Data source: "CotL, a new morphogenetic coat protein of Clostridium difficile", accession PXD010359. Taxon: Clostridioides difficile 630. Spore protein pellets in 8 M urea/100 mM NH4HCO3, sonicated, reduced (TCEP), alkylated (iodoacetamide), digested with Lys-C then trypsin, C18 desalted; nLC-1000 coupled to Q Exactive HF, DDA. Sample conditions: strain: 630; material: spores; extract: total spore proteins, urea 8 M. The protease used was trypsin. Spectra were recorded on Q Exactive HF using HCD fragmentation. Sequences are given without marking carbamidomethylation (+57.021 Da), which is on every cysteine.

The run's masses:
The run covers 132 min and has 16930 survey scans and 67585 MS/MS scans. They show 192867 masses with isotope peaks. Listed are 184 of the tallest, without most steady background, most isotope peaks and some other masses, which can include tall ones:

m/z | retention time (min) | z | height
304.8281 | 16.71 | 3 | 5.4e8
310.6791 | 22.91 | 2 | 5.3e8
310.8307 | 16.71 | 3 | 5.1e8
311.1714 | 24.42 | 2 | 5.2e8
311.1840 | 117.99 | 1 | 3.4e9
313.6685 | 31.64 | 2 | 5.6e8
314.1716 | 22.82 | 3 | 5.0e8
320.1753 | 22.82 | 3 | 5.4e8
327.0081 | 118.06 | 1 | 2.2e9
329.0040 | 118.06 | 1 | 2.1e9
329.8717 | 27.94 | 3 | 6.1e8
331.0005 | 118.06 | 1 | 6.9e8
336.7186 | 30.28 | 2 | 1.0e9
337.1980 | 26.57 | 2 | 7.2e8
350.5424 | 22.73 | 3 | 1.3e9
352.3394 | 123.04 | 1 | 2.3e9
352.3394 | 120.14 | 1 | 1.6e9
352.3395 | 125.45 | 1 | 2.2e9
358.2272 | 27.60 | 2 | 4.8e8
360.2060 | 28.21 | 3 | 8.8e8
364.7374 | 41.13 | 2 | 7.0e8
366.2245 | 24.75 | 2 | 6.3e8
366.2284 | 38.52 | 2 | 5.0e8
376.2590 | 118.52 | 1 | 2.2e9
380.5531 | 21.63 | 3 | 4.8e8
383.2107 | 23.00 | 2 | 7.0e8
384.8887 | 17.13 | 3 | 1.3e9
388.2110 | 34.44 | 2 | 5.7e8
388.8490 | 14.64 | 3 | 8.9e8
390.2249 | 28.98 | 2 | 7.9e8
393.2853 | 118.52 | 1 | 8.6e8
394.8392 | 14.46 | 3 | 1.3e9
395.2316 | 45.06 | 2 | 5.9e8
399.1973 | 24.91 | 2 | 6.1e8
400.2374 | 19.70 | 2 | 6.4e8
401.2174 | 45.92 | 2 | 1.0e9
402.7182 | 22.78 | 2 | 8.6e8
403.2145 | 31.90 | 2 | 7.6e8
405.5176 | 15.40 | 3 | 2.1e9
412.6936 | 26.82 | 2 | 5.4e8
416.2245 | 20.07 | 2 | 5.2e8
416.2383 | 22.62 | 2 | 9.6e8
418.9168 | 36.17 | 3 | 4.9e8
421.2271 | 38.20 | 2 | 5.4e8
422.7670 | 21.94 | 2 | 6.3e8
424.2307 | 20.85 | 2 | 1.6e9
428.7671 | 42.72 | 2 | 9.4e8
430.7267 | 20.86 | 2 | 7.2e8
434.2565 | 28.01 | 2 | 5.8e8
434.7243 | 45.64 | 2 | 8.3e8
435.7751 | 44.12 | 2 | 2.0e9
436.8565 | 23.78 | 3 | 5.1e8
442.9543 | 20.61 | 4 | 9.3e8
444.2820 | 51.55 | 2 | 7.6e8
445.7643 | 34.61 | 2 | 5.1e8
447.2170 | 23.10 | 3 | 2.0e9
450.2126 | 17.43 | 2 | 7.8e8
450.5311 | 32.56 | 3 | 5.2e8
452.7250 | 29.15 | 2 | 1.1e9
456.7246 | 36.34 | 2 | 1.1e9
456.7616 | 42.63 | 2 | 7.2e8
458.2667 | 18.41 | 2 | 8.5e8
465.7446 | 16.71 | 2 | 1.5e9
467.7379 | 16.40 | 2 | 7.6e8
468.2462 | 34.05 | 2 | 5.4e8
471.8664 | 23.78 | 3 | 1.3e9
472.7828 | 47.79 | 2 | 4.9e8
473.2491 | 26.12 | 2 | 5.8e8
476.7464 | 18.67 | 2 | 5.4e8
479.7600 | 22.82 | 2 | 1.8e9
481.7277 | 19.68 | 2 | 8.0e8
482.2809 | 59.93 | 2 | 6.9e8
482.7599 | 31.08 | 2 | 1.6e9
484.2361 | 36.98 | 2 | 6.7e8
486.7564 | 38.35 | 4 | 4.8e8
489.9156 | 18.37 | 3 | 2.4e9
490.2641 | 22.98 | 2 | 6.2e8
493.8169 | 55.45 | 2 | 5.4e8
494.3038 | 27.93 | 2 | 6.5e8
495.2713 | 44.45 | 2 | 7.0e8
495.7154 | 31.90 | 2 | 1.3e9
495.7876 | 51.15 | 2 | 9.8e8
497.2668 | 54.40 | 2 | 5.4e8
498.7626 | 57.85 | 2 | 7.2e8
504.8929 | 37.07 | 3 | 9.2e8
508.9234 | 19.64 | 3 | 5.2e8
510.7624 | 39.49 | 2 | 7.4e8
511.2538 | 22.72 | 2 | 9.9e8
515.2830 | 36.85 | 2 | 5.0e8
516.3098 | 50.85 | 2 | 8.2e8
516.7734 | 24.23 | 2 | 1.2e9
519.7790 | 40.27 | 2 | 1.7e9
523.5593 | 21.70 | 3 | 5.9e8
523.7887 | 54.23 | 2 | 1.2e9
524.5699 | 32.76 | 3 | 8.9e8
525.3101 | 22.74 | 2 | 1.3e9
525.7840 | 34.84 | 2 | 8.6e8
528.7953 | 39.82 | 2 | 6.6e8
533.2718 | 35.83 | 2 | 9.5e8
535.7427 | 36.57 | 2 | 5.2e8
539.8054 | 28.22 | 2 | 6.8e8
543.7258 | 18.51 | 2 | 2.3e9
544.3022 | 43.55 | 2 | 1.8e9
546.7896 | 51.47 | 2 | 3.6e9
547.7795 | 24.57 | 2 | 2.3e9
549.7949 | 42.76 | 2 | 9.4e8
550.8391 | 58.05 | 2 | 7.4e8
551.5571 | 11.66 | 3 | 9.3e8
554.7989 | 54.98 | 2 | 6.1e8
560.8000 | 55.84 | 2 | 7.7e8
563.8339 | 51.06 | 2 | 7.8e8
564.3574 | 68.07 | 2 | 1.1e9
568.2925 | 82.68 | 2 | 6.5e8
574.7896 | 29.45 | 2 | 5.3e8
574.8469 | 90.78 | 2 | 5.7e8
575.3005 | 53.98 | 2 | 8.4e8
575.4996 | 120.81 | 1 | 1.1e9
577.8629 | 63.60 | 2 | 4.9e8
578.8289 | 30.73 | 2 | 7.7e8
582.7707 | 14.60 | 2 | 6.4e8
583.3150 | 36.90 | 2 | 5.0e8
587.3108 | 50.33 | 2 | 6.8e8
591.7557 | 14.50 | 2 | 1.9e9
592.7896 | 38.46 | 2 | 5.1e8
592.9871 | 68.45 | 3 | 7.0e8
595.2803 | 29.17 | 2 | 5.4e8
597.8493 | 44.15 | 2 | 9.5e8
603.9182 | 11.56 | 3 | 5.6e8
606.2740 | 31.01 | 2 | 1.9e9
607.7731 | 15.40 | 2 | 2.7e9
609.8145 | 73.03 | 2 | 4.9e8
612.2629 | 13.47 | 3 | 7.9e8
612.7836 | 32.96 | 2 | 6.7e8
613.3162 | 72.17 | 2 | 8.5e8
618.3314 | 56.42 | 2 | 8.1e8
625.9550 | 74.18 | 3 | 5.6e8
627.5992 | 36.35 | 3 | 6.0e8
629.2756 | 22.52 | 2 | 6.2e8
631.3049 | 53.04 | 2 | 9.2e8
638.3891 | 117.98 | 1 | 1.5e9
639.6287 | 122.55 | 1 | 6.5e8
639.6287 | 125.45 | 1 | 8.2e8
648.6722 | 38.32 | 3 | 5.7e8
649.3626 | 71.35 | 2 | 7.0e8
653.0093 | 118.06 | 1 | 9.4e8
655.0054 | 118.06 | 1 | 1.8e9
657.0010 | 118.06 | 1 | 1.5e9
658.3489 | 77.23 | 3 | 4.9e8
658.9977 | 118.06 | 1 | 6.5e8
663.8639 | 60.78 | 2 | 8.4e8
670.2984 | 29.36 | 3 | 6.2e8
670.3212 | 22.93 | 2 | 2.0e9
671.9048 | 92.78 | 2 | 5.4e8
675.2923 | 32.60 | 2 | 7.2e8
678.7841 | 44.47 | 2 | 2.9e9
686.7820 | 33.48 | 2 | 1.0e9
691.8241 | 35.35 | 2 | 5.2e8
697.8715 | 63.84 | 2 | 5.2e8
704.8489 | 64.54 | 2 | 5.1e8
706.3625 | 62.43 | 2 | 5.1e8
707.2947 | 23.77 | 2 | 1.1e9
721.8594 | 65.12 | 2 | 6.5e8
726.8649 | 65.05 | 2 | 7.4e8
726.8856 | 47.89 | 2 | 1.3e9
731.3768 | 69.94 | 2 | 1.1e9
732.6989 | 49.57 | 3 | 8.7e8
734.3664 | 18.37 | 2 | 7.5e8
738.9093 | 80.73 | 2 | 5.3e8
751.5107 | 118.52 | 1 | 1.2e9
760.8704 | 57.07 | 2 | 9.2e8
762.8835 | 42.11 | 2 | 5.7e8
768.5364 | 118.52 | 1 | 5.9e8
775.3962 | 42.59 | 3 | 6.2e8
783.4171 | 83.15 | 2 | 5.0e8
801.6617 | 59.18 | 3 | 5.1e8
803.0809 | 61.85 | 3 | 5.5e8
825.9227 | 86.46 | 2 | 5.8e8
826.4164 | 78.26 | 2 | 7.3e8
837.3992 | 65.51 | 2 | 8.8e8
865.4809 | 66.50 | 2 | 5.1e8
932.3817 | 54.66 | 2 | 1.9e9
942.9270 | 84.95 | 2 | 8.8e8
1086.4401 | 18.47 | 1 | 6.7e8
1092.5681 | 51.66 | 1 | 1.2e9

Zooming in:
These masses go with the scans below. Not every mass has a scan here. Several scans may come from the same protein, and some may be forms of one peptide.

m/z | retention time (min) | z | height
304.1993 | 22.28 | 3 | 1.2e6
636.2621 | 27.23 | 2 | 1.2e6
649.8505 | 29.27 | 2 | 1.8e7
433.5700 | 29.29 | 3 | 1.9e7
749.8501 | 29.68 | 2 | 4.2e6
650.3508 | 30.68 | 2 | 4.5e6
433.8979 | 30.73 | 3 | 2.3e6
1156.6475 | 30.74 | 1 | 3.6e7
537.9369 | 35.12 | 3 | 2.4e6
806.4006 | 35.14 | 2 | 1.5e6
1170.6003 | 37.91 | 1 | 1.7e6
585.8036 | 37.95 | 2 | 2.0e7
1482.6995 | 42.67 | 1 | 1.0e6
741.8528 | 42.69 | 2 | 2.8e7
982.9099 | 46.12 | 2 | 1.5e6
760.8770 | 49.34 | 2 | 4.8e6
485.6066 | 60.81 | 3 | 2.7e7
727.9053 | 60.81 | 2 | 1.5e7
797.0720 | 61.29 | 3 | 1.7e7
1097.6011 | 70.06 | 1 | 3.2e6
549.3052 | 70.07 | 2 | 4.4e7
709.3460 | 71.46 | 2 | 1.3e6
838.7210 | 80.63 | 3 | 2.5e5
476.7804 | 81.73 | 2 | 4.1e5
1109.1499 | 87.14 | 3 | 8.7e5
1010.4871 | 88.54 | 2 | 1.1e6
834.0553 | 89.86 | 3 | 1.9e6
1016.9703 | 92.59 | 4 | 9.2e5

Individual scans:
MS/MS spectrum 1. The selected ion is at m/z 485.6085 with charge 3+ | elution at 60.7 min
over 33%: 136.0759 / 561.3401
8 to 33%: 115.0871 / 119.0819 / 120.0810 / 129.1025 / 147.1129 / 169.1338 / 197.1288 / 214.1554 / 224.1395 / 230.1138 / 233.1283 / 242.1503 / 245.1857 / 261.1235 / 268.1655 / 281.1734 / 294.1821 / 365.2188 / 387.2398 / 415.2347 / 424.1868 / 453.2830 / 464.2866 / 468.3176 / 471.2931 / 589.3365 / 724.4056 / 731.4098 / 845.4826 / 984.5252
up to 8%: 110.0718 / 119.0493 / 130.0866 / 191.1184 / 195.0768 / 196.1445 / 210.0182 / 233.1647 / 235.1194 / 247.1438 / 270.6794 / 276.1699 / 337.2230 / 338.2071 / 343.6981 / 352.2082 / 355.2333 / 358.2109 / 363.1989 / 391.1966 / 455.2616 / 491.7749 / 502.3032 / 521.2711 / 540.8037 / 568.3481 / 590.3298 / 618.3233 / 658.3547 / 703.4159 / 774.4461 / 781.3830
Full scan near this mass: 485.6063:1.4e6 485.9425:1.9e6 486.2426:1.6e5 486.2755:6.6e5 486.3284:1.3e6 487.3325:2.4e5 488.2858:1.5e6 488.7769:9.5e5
Assignments: 147.1129 = y1 +K, 294.1821 = y2 +F, 365.2188 = y3 +A, 464.2866 = y4 +V, 561.3401 = y5 +P, 281.1734 = y5++, 724.4056 = y6 +Y, 984.5252 = y8 +PY, 230.1138 = b2 +TQ, 358.2109 = b3 +K, 471.2931 = b4 +I, 568.3481 = b5 +P, 731.4098 = b6 +Y, 129.1025 = y1-H2O, 130.0866 = y1-NH3, 276.1699 = y2-H2O, 453.2830 = b4-H2O, 169.1338 = PV-CO internal, 197.1288 = PV internal, 233.1283 = PY-CO internal, 261.1235 = PY internal, 268.1655 = PVA internal, 415.2347 = PVAF internal, 424.1868 = PYY internal, 502.3032 = KIPY internal, 120.0810 = imm F, 136.0759 = imm Y
Top hit: TQKIPYYPVAFK - near certain
Probable second peptide in the scan: LFDPHAAINISTR, charge 3, m/z 485.60; its peaks: 363.1989 = y3, 590.3298 = y5, 703.4159 = y6, 774.4461 = y7, 845.4826 = y8

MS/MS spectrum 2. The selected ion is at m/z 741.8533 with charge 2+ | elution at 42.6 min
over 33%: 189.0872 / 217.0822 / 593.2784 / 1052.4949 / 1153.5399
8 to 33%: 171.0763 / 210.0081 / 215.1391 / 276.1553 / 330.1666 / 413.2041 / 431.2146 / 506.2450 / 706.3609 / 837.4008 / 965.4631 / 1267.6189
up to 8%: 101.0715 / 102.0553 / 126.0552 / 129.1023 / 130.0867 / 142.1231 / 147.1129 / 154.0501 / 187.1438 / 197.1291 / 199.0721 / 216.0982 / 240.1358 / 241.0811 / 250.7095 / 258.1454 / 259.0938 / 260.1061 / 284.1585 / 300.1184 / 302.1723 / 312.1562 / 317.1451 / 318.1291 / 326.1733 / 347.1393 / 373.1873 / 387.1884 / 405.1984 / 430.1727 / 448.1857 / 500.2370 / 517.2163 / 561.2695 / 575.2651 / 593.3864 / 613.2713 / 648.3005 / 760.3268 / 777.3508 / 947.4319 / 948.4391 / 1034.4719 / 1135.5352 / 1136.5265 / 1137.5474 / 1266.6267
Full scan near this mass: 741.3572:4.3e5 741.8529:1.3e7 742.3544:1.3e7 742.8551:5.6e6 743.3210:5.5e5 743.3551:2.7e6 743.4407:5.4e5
Assignments: 147.1129 = y1 +K, 276.1553 = y2 +E, 405.1984 = y3 +E, 506.2450 = y4 +T, 593.2784 = y5 +S, 706.3609 = y6 +I, 837.4008 = y7 +M, 965.4631 = y8 +Q, 1052.4949 = y9 +S, 1153.5399 = y10 +T, 1266.6267 = y11 +I, 217.0822 = b2 +SE, 330.1666 = b3 +I, 431.2146 = b4 +T, 777.3508 = b7 +SQM, 129.1023 = y1-H2O, 130.0867 = y1-NH3, 258.1454 = y2-H2O, 387.1884 = y3-H2O, 575.2651 = y5-H2O, 948.4391 = y8-NH3, 1135.5352 = y10-H2O, 199.0721 = b2-H2O, 312.1562 = b3-H2O, 413.2041 = b4-H2O, 500.2370 = b5-H2O, 189.0872 = a2, 302.1723 = a3, 187.1438 = IT-CO internal, 197.1291 = IT-H2O internal, 215.1391 = IT internal, 216.0982 = SQ internal, 241.0811 = EE-H2O internal, 259.0938 = EE internal, 260.1061 = QM internal, 300.1184 = STE-H2O internal, 317.1451 = TSQ internal, 318.1291 = STE internal, 347.1393 = SQM internal, 448.1857 = TSQM internal, 101.0715 = imm Q, 102.0553 = imm E
Top hit: SEITSQMISTEEK - near certain

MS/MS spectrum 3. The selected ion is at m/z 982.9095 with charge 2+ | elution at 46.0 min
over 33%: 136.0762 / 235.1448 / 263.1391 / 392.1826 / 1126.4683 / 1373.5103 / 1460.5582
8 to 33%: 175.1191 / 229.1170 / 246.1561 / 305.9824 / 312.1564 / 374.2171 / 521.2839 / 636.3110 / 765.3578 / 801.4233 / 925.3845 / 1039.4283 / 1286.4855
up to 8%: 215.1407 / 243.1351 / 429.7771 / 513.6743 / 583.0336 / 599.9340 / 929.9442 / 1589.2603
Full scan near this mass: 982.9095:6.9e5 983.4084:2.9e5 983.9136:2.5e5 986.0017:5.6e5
Assignments: 175.1191 = y1 +R, 246.1561 = y2 +A, 374.2171 = y3 +Q, 521.2839 = y4 +F, 636.3110 = y5 +D, 765.3578 = y6 +E, 925.3845 = y7 +C, 1039.4283 = y8 +N, 1126.4683 = y9 +S, 1286.4855 = y10 +C, 1373.5103 = y11 +S, 1460.5582 = y12 +S, 263.1391 = b2 +YV, 392.1826 = b3 +E, 235.1448 = a2, 215.1407 = EI-CO internal, 229.1170 = VE internal, 243.1351 = EI internal, 136.0762 = imm Y
Top hit: YVEISSCSNCEDFQAR - near certain

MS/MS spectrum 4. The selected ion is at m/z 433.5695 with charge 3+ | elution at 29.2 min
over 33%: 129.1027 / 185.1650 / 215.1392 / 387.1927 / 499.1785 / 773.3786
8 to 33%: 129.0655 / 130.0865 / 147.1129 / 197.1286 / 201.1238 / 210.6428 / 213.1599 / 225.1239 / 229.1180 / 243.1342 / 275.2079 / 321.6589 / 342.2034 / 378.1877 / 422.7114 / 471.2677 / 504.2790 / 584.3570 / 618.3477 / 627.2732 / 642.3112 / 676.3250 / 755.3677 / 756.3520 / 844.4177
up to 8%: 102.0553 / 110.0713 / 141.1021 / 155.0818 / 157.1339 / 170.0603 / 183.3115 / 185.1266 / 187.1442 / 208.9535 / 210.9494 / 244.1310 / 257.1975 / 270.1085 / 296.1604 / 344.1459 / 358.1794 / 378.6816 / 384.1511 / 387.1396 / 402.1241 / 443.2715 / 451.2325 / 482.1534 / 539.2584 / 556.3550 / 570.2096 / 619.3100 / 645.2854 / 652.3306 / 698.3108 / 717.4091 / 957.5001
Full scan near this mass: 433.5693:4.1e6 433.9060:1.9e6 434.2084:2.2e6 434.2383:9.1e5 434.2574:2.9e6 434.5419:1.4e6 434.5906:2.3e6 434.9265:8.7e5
Assignments: 147.1129 = y1 +K, 275.2079 = y2 +K, 504.2790 = y4 +ND, 619.3100 = y5 +D, 676.3250 = y6 +G, 773.3786 = y7 +P, 387.1927 = y7++, 844.4177 = y8 +A, 422.7114 = y8++, 957.5001 = y9 +I, 213.1599 = b2 +LV, 342.2034 = b3 +E, 129.1027 = y1-H2O, 130.0865 = y1-NH3, 257.1975 = y2-H2O, 244.1310 = y4-NH3++, 755.3677 = y7-H2O, 756.3520 = y7-NH3, 378.1877 = y7-H2O++, 378.6816 = y7-NH3++, 185.1650 = a2, 155.0818 = PG internal, 157.1339 = IA-CO internal, 185.1266 = IA internal, 201.1238 = VE-CO internal, 215.1392 = EI-CO internal, 225.1239 = EI-H2O internal, 229.1180 = VE internal, 243.1342 = EI internal, 270.1085 = PGD internal, 384.1511 = PGDN internal, 402.1241 = GDND internal, 499.1785 = PGDND internal, 627.2732 = PGDNDK internal, 102.0553 = imm E
Top hit: LVEIAPGDNDKK - near certain

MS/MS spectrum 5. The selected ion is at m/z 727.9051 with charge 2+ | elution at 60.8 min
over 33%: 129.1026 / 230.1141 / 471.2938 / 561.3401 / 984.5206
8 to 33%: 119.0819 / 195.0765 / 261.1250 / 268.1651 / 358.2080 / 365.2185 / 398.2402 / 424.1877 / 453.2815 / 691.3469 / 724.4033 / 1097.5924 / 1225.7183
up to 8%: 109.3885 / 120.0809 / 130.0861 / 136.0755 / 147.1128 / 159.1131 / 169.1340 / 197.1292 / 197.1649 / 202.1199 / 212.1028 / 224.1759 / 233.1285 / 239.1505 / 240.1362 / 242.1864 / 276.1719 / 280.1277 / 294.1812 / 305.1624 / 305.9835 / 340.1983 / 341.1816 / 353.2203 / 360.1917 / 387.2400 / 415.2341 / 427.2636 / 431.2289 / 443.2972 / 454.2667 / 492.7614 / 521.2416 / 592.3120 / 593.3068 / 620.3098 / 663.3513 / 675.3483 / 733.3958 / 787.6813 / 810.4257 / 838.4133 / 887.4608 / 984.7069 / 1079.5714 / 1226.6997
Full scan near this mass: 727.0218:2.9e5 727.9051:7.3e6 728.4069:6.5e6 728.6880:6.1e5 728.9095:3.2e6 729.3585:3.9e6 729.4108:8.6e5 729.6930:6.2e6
Same neutral mass as scan 1, in a different charge state and at about the same time. Recurring here: scan 1's b3, b4, y1, y2, y3, y5, y6 and y8.
Assignments: 147.1128 = y1 +K, 294.1812 = y2 +F, 365.2185 = y3 +A, 561.3401 = y5 +PV, 724.4033 = y6 +Y, 887.4608 = y7 +Y, 984.5206 = y8 +P, 492.7614 = y8++, 1097.5924 = y9 +I, 230.1141 = b2 +TQ, 358.2080 = b3 +K, 471.2938 = b4 +I, 129.1026 = y1-H2O, 130.0861 = y1-NH3, 276.1719 = y2-H2O, 212.1028 = b2-H2O, 340.1983 = b3-H2O, 341.1816 = b3-NH3, 453.2815 = b4-H2O, 454.2667 = b4-NH3, 202.1199 = a2, 443.2972 = a4, 169.1340 = PV-CO internal, 197.1292 = PV internal, 233.1285 = PY-CO internal, 242.1864 = KI internal, 261.1250 = PY internal, 268.1651 = PVA internal, 360.1917 = YPV internal, 415.2341 = PVAF internal, 424.1877 = PYY internal, 431.2289 = YPVA internal, 521.2416 = PYYP internal, 620.3098 = PYYPV internal, 691.3469 = PYYPVA internal, 120.0809 = imm F, 136.0755 = imm Y
Top hit: TQKIPYYPVAFK - near certain

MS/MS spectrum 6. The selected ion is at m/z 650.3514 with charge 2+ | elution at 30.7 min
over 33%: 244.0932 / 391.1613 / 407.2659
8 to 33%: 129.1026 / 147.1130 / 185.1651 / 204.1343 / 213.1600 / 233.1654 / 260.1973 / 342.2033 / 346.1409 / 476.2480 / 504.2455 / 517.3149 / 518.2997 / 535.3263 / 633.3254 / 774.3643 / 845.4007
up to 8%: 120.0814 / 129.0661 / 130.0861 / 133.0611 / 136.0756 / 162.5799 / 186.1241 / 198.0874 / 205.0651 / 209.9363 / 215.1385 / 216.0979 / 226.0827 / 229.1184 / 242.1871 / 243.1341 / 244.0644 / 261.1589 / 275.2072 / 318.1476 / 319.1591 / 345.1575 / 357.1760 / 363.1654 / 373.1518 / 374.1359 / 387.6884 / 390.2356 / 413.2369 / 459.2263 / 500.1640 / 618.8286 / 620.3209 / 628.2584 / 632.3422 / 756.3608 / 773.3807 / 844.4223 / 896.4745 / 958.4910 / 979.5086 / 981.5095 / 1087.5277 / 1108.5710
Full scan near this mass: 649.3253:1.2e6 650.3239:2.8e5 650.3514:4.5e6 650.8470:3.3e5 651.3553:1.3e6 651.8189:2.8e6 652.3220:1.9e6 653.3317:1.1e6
Compared with scan 4, this peptide measures about 1.00 Da heavier. The peaks in common include scan 4's b2, b3, y1 and y2. Shifted by that mass, divided by the ion's charge: scan 4's y7 to 774.3643, y7++ to 387.6884, y8 to 845.4007, y9 to 958.4910.
Assignments: 147.1130 = y1 +K, 275.2072 = y2 +K, 390.2356 = y3 +D, 774.3643 = y7, 387.6884 = y7++, 845.4007 = y8 +A, 958.4910 = y9 +I, 1087.5277 = y10 +E, 213.1600 = b2 +LV, 342.2033 = b3 +E, 129.1026 = y1-H2O, 130.0861 = y1-NH3, 756.3608 = y7-H2O, 185.1651 = a2, 413.2369 = VEIA internal, 500.1640 = PGDN[Deamidated]D internal, 628.2584 = PGDN[Deamidated]DK internal
Top hit: LVEIAPGDN[Deamidated]DKK - very likely

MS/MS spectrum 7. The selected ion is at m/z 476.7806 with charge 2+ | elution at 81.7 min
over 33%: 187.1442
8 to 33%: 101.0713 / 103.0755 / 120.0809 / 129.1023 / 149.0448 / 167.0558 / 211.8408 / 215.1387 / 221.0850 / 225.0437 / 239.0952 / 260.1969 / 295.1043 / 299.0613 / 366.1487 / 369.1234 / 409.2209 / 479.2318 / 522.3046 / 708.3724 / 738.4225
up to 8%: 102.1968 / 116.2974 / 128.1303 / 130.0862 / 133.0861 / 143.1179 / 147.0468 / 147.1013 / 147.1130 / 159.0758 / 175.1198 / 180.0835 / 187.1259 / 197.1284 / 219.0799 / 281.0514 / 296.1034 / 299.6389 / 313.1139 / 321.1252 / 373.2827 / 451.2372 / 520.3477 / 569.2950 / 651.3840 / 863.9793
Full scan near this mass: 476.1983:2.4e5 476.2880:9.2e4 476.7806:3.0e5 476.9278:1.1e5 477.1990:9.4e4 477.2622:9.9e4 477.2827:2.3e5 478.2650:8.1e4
Assignments: 147.1130 = y1 +K, 260.1969 = y2 +L, 373.2827 = y3 +L, 520.3477 = y4 +F, 651.3840 = y5 +M, 738.4225 = y6 +S, 215.1387 = b2 +TL, 129.1023 = y1-H2O, 130.0862 = y1-NH3, 197.1284 = b2-H2O, 187.1442 = a2, 366.1487 = SMF internal, 479.2318 = LSMF internal, 120.0809 = imm F
Top hit: TLSMFLLK - near certain

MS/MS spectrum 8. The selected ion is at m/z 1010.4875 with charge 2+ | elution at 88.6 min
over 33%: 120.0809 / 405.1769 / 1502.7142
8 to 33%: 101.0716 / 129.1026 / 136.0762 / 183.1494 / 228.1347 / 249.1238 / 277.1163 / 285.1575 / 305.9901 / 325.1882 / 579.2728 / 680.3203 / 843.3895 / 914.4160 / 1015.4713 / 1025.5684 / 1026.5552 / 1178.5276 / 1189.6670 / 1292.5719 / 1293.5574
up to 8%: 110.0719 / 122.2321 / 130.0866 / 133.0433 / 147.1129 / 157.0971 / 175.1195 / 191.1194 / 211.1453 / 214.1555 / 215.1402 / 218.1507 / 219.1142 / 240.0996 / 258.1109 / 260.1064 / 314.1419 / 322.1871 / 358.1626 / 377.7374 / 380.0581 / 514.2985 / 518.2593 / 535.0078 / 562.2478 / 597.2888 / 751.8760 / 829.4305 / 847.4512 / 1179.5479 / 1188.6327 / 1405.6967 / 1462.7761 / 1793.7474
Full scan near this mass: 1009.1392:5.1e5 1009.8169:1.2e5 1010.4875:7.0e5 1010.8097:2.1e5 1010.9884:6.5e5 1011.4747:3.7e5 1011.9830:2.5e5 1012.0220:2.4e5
Assignments: 175.1195 = y1 +R, 322.1871 = y2 +F, 579.2728 = y4 +PC, 680.3203 = y5 +T, 843.3895 = y6 +Y, 914.4160 = y7 +A, 1015.4713 = y8 +T, 1178.5276 = y9 +Y, 1292.5719 = y10 +N, 1502.7142 = y12 +PI, 277.1163 = b2 +FE, 405.1769 = b3 +Q, 518.2593 = b4 +L, 562.2478 = y4-NH3, 249.1238 = a2, 183.1494 = LP-CO internal, 211.1453 = LP internal, 228.1347 = IN internal, 240.0996 = EQ-H2O internal, 258.1109 = EQ internal, 325.1882 = PIN internal, 101.0716 = imm Q, 120.0809 = imm F, 133.0433 = imm C(cam), 136.0762 = imm Y
Top hit: FEQLPINYTAYTPCFR - near certain

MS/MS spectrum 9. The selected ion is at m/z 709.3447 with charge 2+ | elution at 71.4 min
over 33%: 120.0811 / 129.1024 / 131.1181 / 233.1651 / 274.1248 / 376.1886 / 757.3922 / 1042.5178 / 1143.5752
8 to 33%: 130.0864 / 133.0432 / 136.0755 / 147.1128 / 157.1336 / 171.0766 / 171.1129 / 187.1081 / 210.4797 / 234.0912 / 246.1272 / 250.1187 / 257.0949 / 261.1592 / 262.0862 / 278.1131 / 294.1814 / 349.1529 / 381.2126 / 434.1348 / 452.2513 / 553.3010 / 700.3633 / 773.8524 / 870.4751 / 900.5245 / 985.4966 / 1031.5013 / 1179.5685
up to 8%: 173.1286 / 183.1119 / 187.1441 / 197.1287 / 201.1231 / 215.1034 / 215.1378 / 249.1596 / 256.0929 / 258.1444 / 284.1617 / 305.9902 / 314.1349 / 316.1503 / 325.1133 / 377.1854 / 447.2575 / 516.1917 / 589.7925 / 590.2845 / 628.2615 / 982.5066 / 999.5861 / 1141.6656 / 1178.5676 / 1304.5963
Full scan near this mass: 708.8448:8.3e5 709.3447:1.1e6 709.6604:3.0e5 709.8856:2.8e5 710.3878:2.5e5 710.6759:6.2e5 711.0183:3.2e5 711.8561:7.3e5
Assignments: 147.1128 = y1 +K, 294.1814 = y2 +F, 381.2126 = y3 +S, 452.2513 = y4 +A, 553.3010 = y5 +T, 700.3633 = y6 +F, 757.3922 = y7 +G, 870.4751 = y8 +L, 985.4966 = y9 +D, 1042.5178 = y10 +G, 1143.5752 = y11 +T, 274.1248 = b2 +IC, 129.1024 = y1-H2O, 130.0864 = y1-NH3, 246.1272 = a2, 171.1129 = LG internal, 234.0912 = CT-CO internal, 262.0862 = CT internal, 377.1854 = GFTA internal, 434.1348 = CTGD internal, 120.0811 = imm F, 133.0432 = imm C(cam)
Top hit: ICTGDLGFTASFK picked at isotope +1 - near certain

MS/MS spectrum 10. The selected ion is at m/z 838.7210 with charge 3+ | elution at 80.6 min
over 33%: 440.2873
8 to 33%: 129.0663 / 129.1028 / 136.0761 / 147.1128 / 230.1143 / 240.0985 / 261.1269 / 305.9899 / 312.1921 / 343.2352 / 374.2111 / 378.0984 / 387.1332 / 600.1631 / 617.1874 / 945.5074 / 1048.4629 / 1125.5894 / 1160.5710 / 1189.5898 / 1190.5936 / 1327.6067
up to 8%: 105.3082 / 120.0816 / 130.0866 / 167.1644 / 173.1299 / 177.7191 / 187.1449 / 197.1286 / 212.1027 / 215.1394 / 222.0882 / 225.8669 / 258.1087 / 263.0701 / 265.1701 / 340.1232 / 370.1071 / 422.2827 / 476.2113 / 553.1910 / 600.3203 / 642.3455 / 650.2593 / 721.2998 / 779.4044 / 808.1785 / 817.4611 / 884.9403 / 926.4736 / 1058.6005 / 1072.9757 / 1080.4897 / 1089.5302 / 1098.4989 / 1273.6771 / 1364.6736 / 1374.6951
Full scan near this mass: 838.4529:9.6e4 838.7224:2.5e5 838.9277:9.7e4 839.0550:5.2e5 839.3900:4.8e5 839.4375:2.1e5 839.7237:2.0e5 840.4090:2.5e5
Assignments: 147.1128 = y1 +K, 343.2352 = y3 +PV, 440.2873 = y4 +P, 642.3455 = y6 +SD, 779.4044 = y7 +H, 926.4736 = y8 +F, 1089.5302 = y9 +Y, 1160.5710 = y10 +A, 1374.6951 = y12 +TL, 258.1087 = b2 +EQ, 129.1028 = y1-H2O, 130.0866 = y1-NH3, 240.0985 = b2-H2O, 387.1332 = b3-H2O, 617.1874 = b5-H2O, 230.1143 = a2, 187.1449 = IT-CO internal, 197.1286 = PV internal, 215.1394 = IT internal, 263.0701 = M[Oxidation]D internal, 340.1232 = HSD internal, 378.0984 = M[Oxidation]DD internal, 120.0816 = imm F, 136.0761 = imm Y
Top hit: EQM[Oxidation]DDITQYTLAYFHSDPPVK - near certain

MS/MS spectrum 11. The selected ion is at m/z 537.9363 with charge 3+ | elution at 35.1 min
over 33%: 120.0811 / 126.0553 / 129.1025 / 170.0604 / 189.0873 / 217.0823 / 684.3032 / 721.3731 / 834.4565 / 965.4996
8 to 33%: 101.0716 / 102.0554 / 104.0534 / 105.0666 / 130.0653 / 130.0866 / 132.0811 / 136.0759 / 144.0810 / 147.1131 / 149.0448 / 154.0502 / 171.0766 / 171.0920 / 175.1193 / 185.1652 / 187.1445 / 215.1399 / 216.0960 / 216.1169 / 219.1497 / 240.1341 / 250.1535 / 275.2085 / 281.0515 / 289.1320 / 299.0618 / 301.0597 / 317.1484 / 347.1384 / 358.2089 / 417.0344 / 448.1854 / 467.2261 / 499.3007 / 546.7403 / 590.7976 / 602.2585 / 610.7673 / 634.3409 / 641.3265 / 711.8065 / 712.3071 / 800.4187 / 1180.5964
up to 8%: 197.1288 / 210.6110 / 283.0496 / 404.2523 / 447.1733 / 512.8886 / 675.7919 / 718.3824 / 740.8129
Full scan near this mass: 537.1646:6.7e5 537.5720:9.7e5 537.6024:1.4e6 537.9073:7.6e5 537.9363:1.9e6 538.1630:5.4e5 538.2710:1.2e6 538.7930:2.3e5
Assignments: 147.1131 = y1 +K, 275.2085 = y2 +K, 404.2523 = y3 +E, 634.3409 = y5 +TE, 721.3731 = y6 +S, 834.4565 = y7 +I, 965.4996 = y8 +M, 1180.5964 = y10 +SQ, 590.7976 = y10++, 641.3265 = y11++ +T, 217.0823 = b2 +SE, 129.1025 = y1-H2O, 130.0866 = y1-NH3, 189.0873 = a2, 317.1484 = TSQ internal, 347.1384 = SQM internal, 447.1733 = STEE internal, 448.1854 = TSQM internal, 101.0716 = imm Q, 102.0554 = imm E, 104.0534 = imm M
Top hit: SEITSQMISTEEKK picked at isotope +1 - near certain

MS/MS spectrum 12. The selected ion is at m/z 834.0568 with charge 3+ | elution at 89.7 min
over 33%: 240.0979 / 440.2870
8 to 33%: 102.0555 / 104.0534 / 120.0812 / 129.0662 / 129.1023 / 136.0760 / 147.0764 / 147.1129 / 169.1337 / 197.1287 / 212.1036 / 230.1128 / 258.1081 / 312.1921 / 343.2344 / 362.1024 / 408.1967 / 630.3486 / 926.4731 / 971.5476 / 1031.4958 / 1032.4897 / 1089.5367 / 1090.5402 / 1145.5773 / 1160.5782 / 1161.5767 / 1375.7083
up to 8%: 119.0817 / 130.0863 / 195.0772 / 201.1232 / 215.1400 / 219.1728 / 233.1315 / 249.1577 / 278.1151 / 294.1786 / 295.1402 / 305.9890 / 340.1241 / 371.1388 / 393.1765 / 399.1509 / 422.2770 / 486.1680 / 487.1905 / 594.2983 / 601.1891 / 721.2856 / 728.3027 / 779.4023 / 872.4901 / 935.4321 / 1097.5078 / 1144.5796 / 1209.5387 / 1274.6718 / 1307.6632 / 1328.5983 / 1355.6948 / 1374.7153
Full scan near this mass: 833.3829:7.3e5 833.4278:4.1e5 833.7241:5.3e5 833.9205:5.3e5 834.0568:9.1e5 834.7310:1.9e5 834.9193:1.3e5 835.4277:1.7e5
Assignments: 147.1129 = y1 +K, 343.2344 = y3 +PV, 440.2870 = y4 +P, 779.4023 = y7 +HSD, 926.4731 = y8 +F, 1089.5367 = y9 +Y, 1160.5782 = y10 +A, 1374.7153 = y12 +TL, 258.1081 = b2 +EQ, 129.1023 = y1-H2O, 130.0863 = y1-NH3, 422.2770 = y4-H2O, 240.0979 = b2-H2O, 371.1388 = b3-H2O, 486.1680 = b4-H2O, 601.1891 = b5-H2O, 102.0555 = a1, 230.1128 = a2, 169.1337 = PV-CO internal, 197.1287 = PV internal, 215.1400 = IT internal, 294.1786 = PPV internal, 340.1241 = HSD internal, 362.1024 = MDD internal, 393.1765 = TQY internal, 487.1905 = FHSD internal, 104.0534 = imm M, 120.0812 = imm F, 136.0760 = imm Y, 1090.5402 = y9 isotope, 1161.5767 = y10 isotope, 1375.7083 = y12 isotope
Top hit: EQMDDITQYTLAYFHSDPPVK picked at isotope +2 - very likely

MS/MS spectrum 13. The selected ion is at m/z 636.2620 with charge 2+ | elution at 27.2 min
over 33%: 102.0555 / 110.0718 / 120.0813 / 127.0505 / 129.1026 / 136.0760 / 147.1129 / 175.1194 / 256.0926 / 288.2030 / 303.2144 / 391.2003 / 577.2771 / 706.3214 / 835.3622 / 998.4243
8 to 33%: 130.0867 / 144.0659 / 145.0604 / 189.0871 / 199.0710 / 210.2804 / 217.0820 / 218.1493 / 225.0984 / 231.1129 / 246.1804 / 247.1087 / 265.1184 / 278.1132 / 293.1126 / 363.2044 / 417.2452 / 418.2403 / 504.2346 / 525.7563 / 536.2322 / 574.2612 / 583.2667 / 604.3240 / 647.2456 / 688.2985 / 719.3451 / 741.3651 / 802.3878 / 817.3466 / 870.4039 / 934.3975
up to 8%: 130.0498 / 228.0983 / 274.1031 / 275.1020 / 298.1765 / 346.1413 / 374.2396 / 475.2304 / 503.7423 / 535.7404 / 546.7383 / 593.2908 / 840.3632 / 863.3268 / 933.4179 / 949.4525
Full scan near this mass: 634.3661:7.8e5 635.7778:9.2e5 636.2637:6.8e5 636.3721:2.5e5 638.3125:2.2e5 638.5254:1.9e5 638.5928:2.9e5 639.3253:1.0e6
Assignments: 175.1194 = y1 +R, 288.2030 = y2 +I, 417.2452 = y3 +E, 577.2771 = y4 +C, 706.3214 = y5 +E, 835.3622 = y6 +E, 998.4243 = y7 +Y, 145.0604 = b2 +GS, 274.1031 = b3 +E, 817.3466 = y6-H2O, 127.0505 = b2-H2O, 256.0926 = b3-H2O, 102.0555 = imm E, 136.0760 = imm Y
Top hit: GSEYEECEIR - near certain

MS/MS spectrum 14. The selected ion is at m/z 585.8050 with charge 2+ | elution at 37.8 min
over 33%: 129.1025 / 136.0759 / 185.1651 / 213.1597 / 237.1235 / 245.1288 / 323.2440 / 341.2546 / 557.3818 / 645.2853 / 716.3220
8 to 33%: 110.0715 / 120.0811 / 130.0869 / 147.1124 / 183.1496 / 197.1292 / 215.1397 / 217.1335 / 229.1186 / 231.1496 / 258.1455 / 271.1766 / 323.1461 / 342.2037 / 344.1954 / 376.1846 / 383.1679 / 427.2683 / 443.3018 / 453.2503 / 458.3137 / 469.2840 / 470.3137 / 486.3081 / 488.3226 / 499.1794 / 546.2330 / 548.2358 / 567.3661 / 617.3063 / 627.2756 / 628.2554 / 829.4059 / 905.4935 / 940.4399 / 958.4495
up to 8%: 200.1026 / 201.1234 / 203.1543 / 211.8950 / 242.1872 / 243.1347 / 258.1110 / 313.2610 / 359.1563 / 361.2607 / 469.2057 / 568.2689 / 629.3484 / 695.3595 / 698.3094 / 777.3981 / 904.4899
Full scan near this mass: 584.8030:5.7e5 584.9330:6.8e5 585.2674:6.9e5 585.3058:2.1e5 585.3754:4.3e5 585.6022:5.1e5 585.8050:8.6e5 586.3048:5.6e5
Relative to scan 4, the neutral mass is about 128.09 Da lighter. Recurring here: that scan's b2, b3 and y1. Shifted by that mass, divided by the ion's charge: scan 4's y4 to 376.1846 (y3 here), y6 to 548.2358 (y5 here), y7 to 645.2853 (y6 here), y7++ to 323.1461 (y6++ here), y8 to 716.3220 (y7 here).
Assignments: 147.1124 = y1 +K, 376.1846 = y3 +ND, 548.2358 = y5 +GD, 645.2853 = y6 +P, 323.1461 = y6++, 716.3220 = y7 +A, 829.4059 = y8 +I, 958.4495 = y9 +E, 213.1597 = b2 +LV, 342.2037 = b3 +E, 129.1025 = y1-H2O, 130.0869 = y1-NH3, 359.1563 = y3-NH3, 627.2756 = y6-H2O, 628.2554 = y6-NH3, 698.3094 = y7-H2O, 940.4399 = y9-H2O, 185.1651 = a2, 499.1794 = PGDND internal
Top hit: LVEIAPGDNDK - near certain

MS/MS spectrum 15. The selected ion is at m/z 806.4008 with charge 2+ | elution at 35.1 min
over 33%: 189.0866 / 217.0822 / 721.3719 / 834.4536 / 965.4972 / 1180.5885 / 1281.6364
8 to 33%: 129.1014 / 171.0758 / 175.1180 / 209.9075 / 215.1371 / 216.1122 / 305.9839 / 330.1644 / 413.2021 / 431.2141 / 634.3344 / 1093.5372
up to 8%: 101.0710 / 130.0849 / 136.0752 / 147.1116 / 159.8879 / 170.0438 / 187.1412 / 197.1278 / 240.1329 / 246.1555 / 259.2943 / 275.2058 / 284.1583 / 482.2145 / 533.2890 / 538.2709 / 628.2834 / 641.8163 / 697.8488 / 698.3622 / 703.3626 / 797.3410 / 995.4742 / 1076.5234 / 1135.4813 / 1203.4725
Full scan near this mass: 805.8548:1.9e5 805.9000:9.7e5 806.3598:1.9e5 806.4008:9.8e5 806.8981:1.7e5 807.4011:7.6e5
Assignments: 147.1116 = y1 +K, 275.2058 = y2 +K, 533.2890 = y4 +EE, 634.3344 = y5 +T, 721.3719 = y6 +S, 834.4536 = y7 +I, 965.4972 = y8 +M, 1093.5372 = y9 +Q, 1180.5885 = y10 +S, 1281.6364 = y11 +T, 217.0822 = b2 +SE, 330.1644 = b3 +I, 431.2141 = b4 +T, 129.1014 = y1-H2O, 130.0849 = y1-NH3, 703.3626 = y6-H2O, 1076.5234 = y9-NH3, 538.2709 = y9-H2O++, 413.2021 = b4-H2O, 628.2834 = b6-H2O, 189.0866 = a2, 197.1278 = IT-H2O internal, 215.1371 = IT internal, 101.0710 = imm Q
Top hit: SEITSQMISTEEKK picked at isotope +1 - near certain

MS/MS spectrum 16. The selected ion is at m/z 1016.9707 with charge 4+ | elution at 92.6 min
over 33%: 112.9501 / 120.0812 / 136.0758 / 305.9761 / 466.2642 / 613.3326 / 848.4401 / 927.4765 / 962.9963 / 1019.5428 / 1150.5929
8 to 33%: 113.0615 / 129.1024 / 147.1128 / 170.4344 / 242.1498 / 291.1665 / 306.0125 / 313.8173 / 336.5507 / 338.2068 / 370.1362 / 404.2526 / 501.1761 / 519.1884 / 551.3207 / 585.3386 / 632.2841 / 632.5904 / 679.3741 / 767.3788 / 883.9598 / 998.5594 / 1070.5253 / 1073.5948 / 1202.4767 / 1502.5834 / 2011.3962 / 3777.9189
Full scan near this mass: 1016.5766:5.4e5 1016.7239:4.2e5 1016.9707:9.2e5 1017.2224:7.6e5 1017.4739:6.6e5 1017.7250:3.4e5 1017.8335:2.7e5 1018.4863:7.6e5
Assignments: 147.1128 = y1 +K, 1073.5948 = y10, 848.4401 = y17++, 883.9598 = y18++ +A, 927.4765 = y19++ +S, 962.9963 = y20++ +A, 1019.5428 = y21++ +L, 1150.5929 = y23++ +DF, 767.3788 = y23+++, 519.1884 = b6, 1202.4767 = b11, 1502.5834 = b14 +GNE, 129.1024 = y1-H2O, 998.5594 = y9-H2O, 370.1362 = b5-H2O, 501.1761 = b6-H2O, 120.0812 = imm F, 136.0758 = imm Y
Top hit: SGDGAMLYDYEGNEYVDFLASAGSANVGHGNKEISQAVK picked at isotope +1 - very likely

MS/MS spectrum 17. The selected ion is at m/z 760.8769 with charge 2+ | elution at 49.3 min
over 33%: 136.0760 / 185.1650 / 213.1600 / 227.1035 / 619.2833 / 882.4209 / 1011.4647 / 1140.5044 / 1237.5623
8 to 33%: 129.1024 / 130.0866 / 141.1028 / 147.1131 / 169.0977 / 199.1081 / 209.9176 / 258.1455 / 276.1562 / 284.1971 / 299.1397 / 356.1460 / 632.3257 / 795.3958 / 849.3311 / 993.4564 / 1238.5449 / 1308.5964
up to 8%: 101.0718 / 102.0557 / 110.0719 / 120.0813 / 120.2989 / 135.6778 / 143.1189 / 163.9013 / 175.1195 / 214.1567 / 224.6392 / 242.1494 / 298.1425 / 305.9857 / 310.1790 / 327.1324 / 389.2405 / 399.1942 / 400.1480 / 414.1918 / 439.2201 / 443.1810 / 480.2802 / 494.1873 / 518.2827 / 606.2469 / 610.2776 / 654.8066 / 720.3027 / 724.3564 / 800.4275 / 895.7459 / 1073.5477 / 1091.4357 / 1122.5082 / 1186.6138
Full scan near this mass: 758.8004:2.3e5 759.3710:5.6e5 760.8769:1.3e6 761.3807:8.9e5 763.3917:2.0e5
Assignments: 147.1131 = y1 +K, 276.1562 = y2 +E, 389.2405 = y3 +L, 518.2827 = y4 +E, 632.3257 = y5 +N, 795.3958 = y6 +Y, 882.4209 = y7 +S, 1011.4647 = y8 +E, 1140.5044 = y9 +E, 1237.5623 = y10 +P, 619.2833 = y10++, 1308.5964 = y11 +A, 654.8066 = y11++, 213.1600 = b2 +IV, 284.1971 = b3 +A, 129.1024 = y1-H2O, 130.0866 = y1-NH3, 258.1455 = y2-H2O, 993.4564 = y8-H2O, 610.2776 = y10-H2O++, 185.1650 = a2, 141.1028 = AP-CO internal, 169.0977 = AP internal, 199.1081 = PE-CO internal, 227.1035 = PE internal, 298.1425 = APE internal, 356.1460 = PEE internal, 443.1810 = PEES internal, 494.1873 = ESYN internal, 102.0557 = imm E, 136.0760 = imm Y
Top hit: IVAPEESYNELEK - near certain

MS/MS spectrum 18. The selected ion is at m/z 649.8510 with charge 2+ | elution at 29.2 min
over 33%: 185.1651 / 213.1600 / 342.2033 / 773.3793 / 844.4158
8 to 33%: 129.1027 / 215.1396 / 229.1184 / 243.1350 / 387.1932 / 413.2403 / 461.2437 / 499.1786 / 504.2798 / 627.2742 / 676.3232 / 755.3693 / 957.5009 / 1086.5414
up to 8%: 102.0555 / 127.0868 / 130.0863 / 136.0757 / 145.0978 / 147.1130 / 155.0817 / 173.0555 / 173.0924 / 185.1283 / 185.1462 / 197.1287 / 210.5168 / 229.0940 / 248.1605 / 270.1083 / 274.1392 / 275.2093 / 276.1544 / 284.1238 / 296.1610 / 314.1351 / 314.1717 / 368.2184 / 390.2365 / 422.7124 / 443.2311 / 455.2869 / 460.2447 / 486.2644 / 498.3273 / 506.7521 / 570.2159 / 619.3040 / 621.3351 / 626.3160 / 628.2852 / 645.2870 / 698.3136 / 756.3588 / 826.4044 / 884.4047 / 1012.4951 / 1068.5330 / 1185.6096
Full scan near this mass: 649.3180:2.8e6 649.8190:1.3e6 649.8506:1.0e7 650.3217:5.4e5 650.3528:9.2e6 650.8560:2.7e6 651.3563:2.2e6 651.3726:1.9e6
Same neutral mass as scan 4, in a different charge state and at about the same time. Shared peaks include scan 4's y4, y5, y6, y7, y7++, y8, y8++ and y9.
Assignments: 147.1130 = y1 +K, 275.2093 = y2 +K, 390.2365 = y3 +D, 504.2798 = y4 +N, 619.3040 = y5 +D, 676.3232 = y6 +G, 773.3793 = y7 +P, 387.1932 = y7++, 844.4158 = y8 +A, 422.7124 = y8++, 957.5009 = y9 +I, 1086.5414 = y10 +E, 1185.6096 = y11 +V, 213.1600 = b2 +LV, 342.2033 = b3 +E, 455.2869 = b4 +I, 129.1027 = y1-H2O, 130.0863 = y1-NH3, 486.2644 = y4-H2O, 755.3693 = y7-H2O, 756.3588 = y7-NH3, 826.4044 = y8-H2O, 1068.5330 = y10-H2O, 185.1651 = a2, 127.0868 = PG-CO internal, 155.0817 = PG internal, 173.0555 = GD internal, 185.1283 = IA internal, 215.1396 = EI-CO internal, 229.1184 = VE internal, 243.1350 = EI internal, 270.1083 = PGD internal, 296.1610 = EIA-H2O internal, 314.1717 = EIA internal, 413.2403 = VEIA internal, 499.1786 = PGDND internal, 627.2742 = PGDNDK internal, 102.0555 = imm E
Top hit: LVEIAPGDNDKK - near certain

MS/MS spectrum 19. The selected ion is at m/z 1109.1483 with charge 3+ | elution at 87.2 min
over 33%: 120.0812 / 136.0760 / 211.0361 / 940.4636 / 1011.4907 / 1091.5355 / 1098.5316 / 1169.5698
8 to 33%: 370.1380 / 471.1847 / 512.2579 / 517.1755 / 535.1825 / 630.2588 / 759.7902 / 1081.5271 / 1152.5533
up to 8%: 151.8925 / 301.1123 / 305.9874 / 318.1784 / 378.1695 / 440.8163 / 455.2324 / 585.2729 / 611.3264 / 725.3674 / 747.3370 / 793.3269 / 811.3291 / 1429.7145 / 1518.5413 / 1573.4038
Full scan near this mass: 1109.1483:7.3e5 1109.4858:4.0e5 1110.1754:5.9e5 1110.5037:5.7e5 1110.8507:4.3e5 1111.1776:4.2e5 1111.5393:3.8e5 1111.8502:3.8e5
Assignments: 318.1784 = y3 +GNK, 455.2324 = y4 +H, 512.2579 = y5 +G, 611.3264 = y6 +V, 725.3674 = y7 +N, 940.4636 = y10 +GSA, 1011.4907 = y11 +A, 1098.5316 = y12 +S, 1169.5698 = y13 +A, 1429.7145 = y15 +FL, 535.1825 = b6, 811.3291 = b8 +LY, 1152.5533 = y13-NH3, 370.1380 = b5-H2O, 471.1847 = b6-CH4SO, 517.1755 = b6-H2O, 630.2588 = b7-H2O, 793.3269 = b8-H2O, 301.1123 = EGN internal, 120.0812 = imm F, 136.0760 = imm Y
Top hit: SGDGAM[Oxidation]LYDYEGNEYVDFLASAGSANVGHGNK picked at isotope +1 - likely; else SGDGAM[Oxidation]LYDYEGN[Deamidated]EYVDFLASAGSANVGHGNK - long shot
The extra dalton could be deamidation or an isotope peak.

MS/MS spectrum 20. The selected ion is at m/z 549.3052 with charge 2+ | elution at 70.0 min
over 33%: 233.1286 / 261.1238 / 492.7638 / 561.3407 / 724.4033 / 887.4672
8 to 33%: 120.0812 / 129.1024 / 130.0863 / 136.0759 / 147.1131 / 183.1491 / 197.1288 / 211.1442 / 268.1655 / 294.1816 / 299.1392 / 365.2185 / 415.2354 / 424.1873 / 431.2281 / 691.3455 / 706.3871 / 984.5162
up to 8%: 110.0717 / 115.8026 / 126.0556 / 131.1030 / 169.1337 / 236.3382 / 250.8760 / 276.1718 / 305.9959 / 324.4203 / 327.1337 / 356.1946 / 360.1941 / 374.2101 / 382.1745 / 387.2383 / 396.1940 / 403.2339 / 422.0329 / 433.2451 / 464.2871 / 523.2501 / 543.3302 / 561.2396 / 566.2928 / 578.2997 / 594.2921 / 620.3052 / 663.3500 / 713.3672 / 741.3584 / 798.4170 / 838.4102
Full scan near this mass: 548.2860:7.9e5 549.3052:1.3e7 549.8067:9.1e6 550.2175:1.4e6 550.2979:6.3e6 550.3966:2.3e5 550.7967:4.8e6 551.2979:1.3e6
Relative to scan 5, the neutral mass is about 357.20 Da lighter. Shared peaks include that scan's y1, y2, y3, y5, y6, y7, y8 and y8++.
Assignments: 147.1131 = y1 +K, 294.1816 = y2 +F, 365.2185 = y3 +A, 464.2871 = y4 +V, 561.3407 = y5 +P, 724.4033 = y6 +Y, 887.4672 = y7 +Y, 984.5162 = y8 +P, 492.7638 = y8++, 211.1442 = b2 +IP, 374.2101 = b3 +Y, 129.1024 = y1-H2O, 130.0863 = y1-NH3, 276.1718 = y2-H2O, 356.1946 = b3-H2O, 183.1491 = a2, 169.1337 = PV-CO internal, 197.1288 = PV internal, 233.1286 = PY-CO internal, 261.1238 = PY internal, 268.1655 = PVA internal, 299.1392 = YY-CO internal, 327.1337 = YY internal, 360.1941 = YPV internal, 415.2354 = PVAF internal, 424.1873 = PYY internal, 431.2281 = YPVA internal, 620.3052 = PYYPV internal, 691.3455 = PYYPVA internal, 120.0812 = imm F, 136.0759 = imm Y
Top hit: IPYYPVAFK - near certain

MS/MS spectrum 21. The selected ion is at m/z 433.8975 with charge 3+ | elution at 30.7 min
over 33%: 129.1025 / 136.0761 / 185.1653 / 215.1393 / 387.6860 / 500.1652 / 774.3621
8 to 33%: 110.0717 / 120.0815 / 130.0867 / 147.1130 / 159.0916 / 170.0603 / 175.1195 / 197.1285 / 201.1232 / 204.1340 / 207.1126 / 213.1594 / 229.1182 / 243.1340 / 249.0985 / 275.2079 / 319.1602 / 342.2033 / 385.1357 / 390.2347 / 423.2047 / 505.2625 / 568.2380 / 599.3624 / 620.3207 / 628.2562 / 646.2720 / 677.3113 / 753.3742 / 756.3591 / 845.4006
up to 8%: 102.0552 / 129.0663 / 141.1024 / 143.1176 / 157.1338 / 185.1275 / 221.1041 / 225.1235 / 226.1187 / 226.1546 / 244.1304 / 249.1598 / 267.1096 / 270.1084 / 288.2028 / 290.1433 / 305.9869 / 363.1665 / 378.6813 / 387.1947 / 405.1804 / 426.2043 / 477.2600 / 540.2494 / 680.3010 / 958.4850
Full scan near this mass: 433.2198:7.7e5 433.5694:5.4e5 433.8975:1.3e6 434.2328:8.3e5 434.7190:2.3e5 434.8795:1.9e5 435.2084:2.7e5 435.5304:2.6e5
The same neutral mass as scan 6, at another charge and at about the same time. Shared peaks include scan 6's b3, y1, y2, y3, y7, y7++, y8 and y9.
Assignments: 147.1130 = y1 +K, 275.2079 = y2 +K, 390.2347 = y3 +D, 505.2625 = y4 +N[Deamidated], 677.3113 = y6 +GD, 774.3621 = y7 +P, 387.6860 = y7++, 845.4006 = y8 +A, 423.2047 = y8++, 958.4850 = y9 +I, 213.1594 = b2 +LV, 342.2033 = b3 +E, 129.1025 = y1-H2O, 130.0867 = y1-NH3, 244.1304 = y4-H2O++, 756.3591 = y7-H2O, 378.6813 = y7-H2O++, 185.1653 = a2, 157.1338 = IA-CO internal, 185.1275 = IA internal, 201.1232 = VE-CO internal, 215.1393 = EI-CO internal, 225.1235 = EI-H2O internal, 226.1187 = APG internal, 229.1182 = VE internal, 243.1340 = EI internal, 270.1084 = PGD internal, 385.1357 = PGDN[Deamidated] internal, 500.1652 = PGDN[Deamidated]D internal, 628.2562 = PGDN[Deamidated]DK internal, 102.0552 = imm E
Top hit: LVEIAPGDN[Deamidated]DKK - near certain

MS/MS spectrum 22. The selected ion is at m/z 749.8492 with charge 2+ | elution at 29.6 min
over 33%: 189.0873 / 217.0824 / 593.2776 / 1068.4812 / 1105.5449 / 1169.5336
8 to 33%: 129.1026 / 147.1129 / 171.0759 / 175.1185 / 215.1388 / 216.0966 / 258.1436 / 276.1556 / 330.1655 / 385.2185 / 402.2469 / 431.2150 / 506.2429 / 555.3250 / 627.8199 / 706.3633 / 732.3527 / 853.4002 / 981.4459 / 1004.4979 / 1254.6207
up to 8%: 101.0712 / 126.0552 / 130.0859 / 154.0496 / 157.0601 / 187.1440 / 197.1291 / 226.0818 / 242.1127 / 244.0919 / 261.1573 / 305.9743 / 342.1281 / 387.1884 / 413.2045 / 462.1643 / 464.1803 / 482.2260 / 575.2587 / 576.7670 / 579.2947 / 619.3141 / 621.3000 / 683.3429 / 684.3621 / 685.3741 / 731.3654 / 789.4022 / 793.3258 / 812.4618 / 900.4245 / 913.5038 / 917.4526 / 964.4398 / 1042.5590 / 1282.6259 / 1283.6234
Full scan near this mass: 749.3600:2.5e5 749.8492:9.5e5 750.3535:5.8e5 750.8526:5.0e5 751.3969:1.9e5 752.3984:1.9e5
Relative to scan 2, the neutral mass is about 15.99 Da heavier. Recurring here: scan 2's b2, b3, b4, y1, y2, y4, y5 and y6. Shifted by that mass: that scan's y7 to 853.4002, y8 to 981.4459, y9 to 1068.4812, y10 to 1169.5336, y11 to 1282.6259.
Assignments: 147.1129 = y1 +K, 276.1556 = y2 +E, 506.2429 = y4 +TE, 593.2776 = y5 +S, 706.3633 = y6 +I, 853.4002 = y7 +M[Oxidation], 981.4459 = y8 +Q, 1068.4812 = y9 +S, 1169.5336 = y10 +T, 1282.6259 = y11 +I, 217.0824 = b2 +SE, 330.1655 = b3 +I, 431.2150 = b4 +T, 129.1026 = y1-H2O, 130.0859 = y1-NH3, 258.1436 = y2-H2O, 387.1884 = y3-H2O, 575.2587 = y5-H2O, 789.4022 = y7-CH4SO, 917.4526 = y8-CH4SO, 964.4398 = y8-NH3, 482.2260 = y8-H2O++, 1105.5449 = y10-CH4SO, 576.7670 = y10-NH3++, 413.2045 = b4-H2O, 189.0873 = a2, 187.1440 = IT-CO internal, 197.1291 = IT-H2O internal, 215.1388 = IT internal, 216.0966 = SQ internal, 464.1803 = TSQM[Oxidation] internal, 101.0712 = imm Q, 1283.6234 = y11 isotope
Top hit: SEITSQM[Oxidation]ISTEEK - near certain

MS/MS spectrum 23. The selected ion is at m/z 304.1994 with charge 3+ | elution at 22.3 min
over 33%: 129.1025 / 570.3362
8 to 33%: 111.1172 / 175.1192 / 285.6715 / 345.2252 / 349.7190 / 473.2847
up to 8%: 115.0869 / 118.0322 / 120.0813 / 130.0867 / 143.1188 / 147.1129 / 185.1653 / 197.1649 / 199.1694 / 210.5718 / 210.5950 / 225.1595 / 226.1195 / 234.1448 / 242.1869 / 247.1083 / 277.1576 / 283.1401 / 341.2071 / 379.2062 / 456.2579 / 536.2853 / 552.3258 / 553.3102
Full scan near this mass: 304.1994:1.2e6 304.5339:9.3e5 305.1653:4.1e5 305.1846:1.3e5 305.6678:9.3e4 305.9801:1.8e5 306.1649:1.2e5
Assignments: 175.1192 = y1 +R, 345.2252 = y3 +GI, 473.2847 = y4 +Q, 570.3362 = y5 +P, 285.6715 = y5++, 349.7190 = y6++ +K, 456.2579 = y4-NH3, 553.3102 = y5-NH3, 277.1576 = y5-NH3++, 341.2071 = y6-NH3++, 185.1653 = a2, 226.1195 = PQ internal, 242.1869 = LK internal, 283.1401 = PQG internal
Top hit: VLKPQGIR - near certain

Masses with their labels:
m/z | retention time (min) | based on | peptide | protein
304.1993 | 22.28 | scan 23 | VLKPQGIR | Two-component sensor histidine kinase (Q18AJ6)
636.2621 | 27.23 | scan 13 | GSEYEECEIR | Two-component sensor histidine kinase (Q18AJ6)
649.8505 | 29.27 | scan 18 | LVEIAPGDNDKK | gabT
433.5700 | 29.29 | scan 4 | LVEIAPGDNDKK | gabT
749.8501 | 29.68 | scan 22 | SEITSQM[Oxidation]ISTEEK | gabT
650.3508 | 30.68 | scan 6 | LVEIAPGDN[Deamidated]DKK | gabT
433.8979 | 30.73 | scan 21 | LVEIAPGDN[Deamidated]DKK | gabT
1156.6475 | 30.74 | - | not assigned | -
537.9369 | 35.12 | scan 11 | SEITSQMISTEEKK picked at isotope +1 | gabT
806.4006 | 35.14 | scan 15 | SEITSQMISTEEKK picked at isotope +1 | gabT
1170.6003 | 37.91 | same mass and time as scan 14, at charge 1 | LVEIAPGDNDK | gabT
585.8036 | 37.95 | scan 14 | LVEIAPGDNDK | gabT
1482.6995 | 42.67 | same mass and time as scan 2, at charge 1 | SEITSQMISTEEK | gabT
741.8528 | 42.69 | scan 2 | SEITSQMISTEEK | gabT
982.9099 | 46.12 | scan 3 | YVEISSCSNCEDFQAR | Serine--tRNA ligase (A0AB74Q7Y1)
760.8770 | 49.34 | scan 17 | IVAPEESYNELEK | Serine--tRNA ligase (A0AB74Q7Y1)
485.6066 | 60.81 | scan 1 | TQKIPYYPVAFK | gabT
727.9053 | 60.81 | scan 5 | TQKIPYYPVAFK | gabT
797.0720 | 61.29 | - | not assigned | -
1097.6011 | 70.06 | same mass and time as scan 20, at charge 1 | IPYYPVAFK | gabT
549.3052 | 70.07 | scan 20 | IPYYPVAFK | gabT
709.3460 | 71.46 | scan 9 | ICTGDLGFTASFK picked at isotope +1 | Serine--tRNA ligase (A0AB74Q7Y1)
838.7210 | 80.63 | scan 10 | EQM[Oxidation]DDITQYTLAYFHSDPPVK | gabT
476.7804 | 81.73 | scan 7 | TLSMFLLK | Two-component sensor histidine kinase (Q18AJ6)
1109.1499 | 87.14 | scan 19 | SGDGAM[Oxidation]LYDYEGNEYVDFLASAGSANVGHGNK picked at isotope +1 (uncertain) | gabT
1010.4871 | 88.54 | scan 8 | FEQLPINYTAYTPCFR | Serine--tRNA ligase (A0AB74Q7Y1)
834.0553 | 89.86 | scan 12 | EQMDDITQYTLAYFHSDPPVK picked at isotope +2 | gabT
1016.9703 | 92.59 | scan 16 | SGDGAMLYDYEGNEYVDFLASAGSANVGHGNKEISQAVK picked at isotope +1 | gabT

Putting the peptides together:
- Scans 1, 2, 4, 5, 6, 10, 11, 12, 14, 15, 16, 18, 19, 20, 21 and 22: 9 peptides of 4-aminobutyrate aminotransferase (gabT, Q185U6). These scans cover residues 4-17, 22-93 and 98-109 of its 441 residues.
- Scans 3, 8, 9 and 17: 4 peptides of Serine--tRNA ligase (serS1_1, A0AB74Q7Y1). These scans cover residues 247-262, 289-301, 322-334 and 347-362 of its 423 residues.
- Scans 7, 13 and 23: 3 peptides of Two-component sensor histidine kinase (CD630_09970, Q18AJ6). These scans cover residues 652-661, 999-1006 and 1048-1055 of its 1182 residues.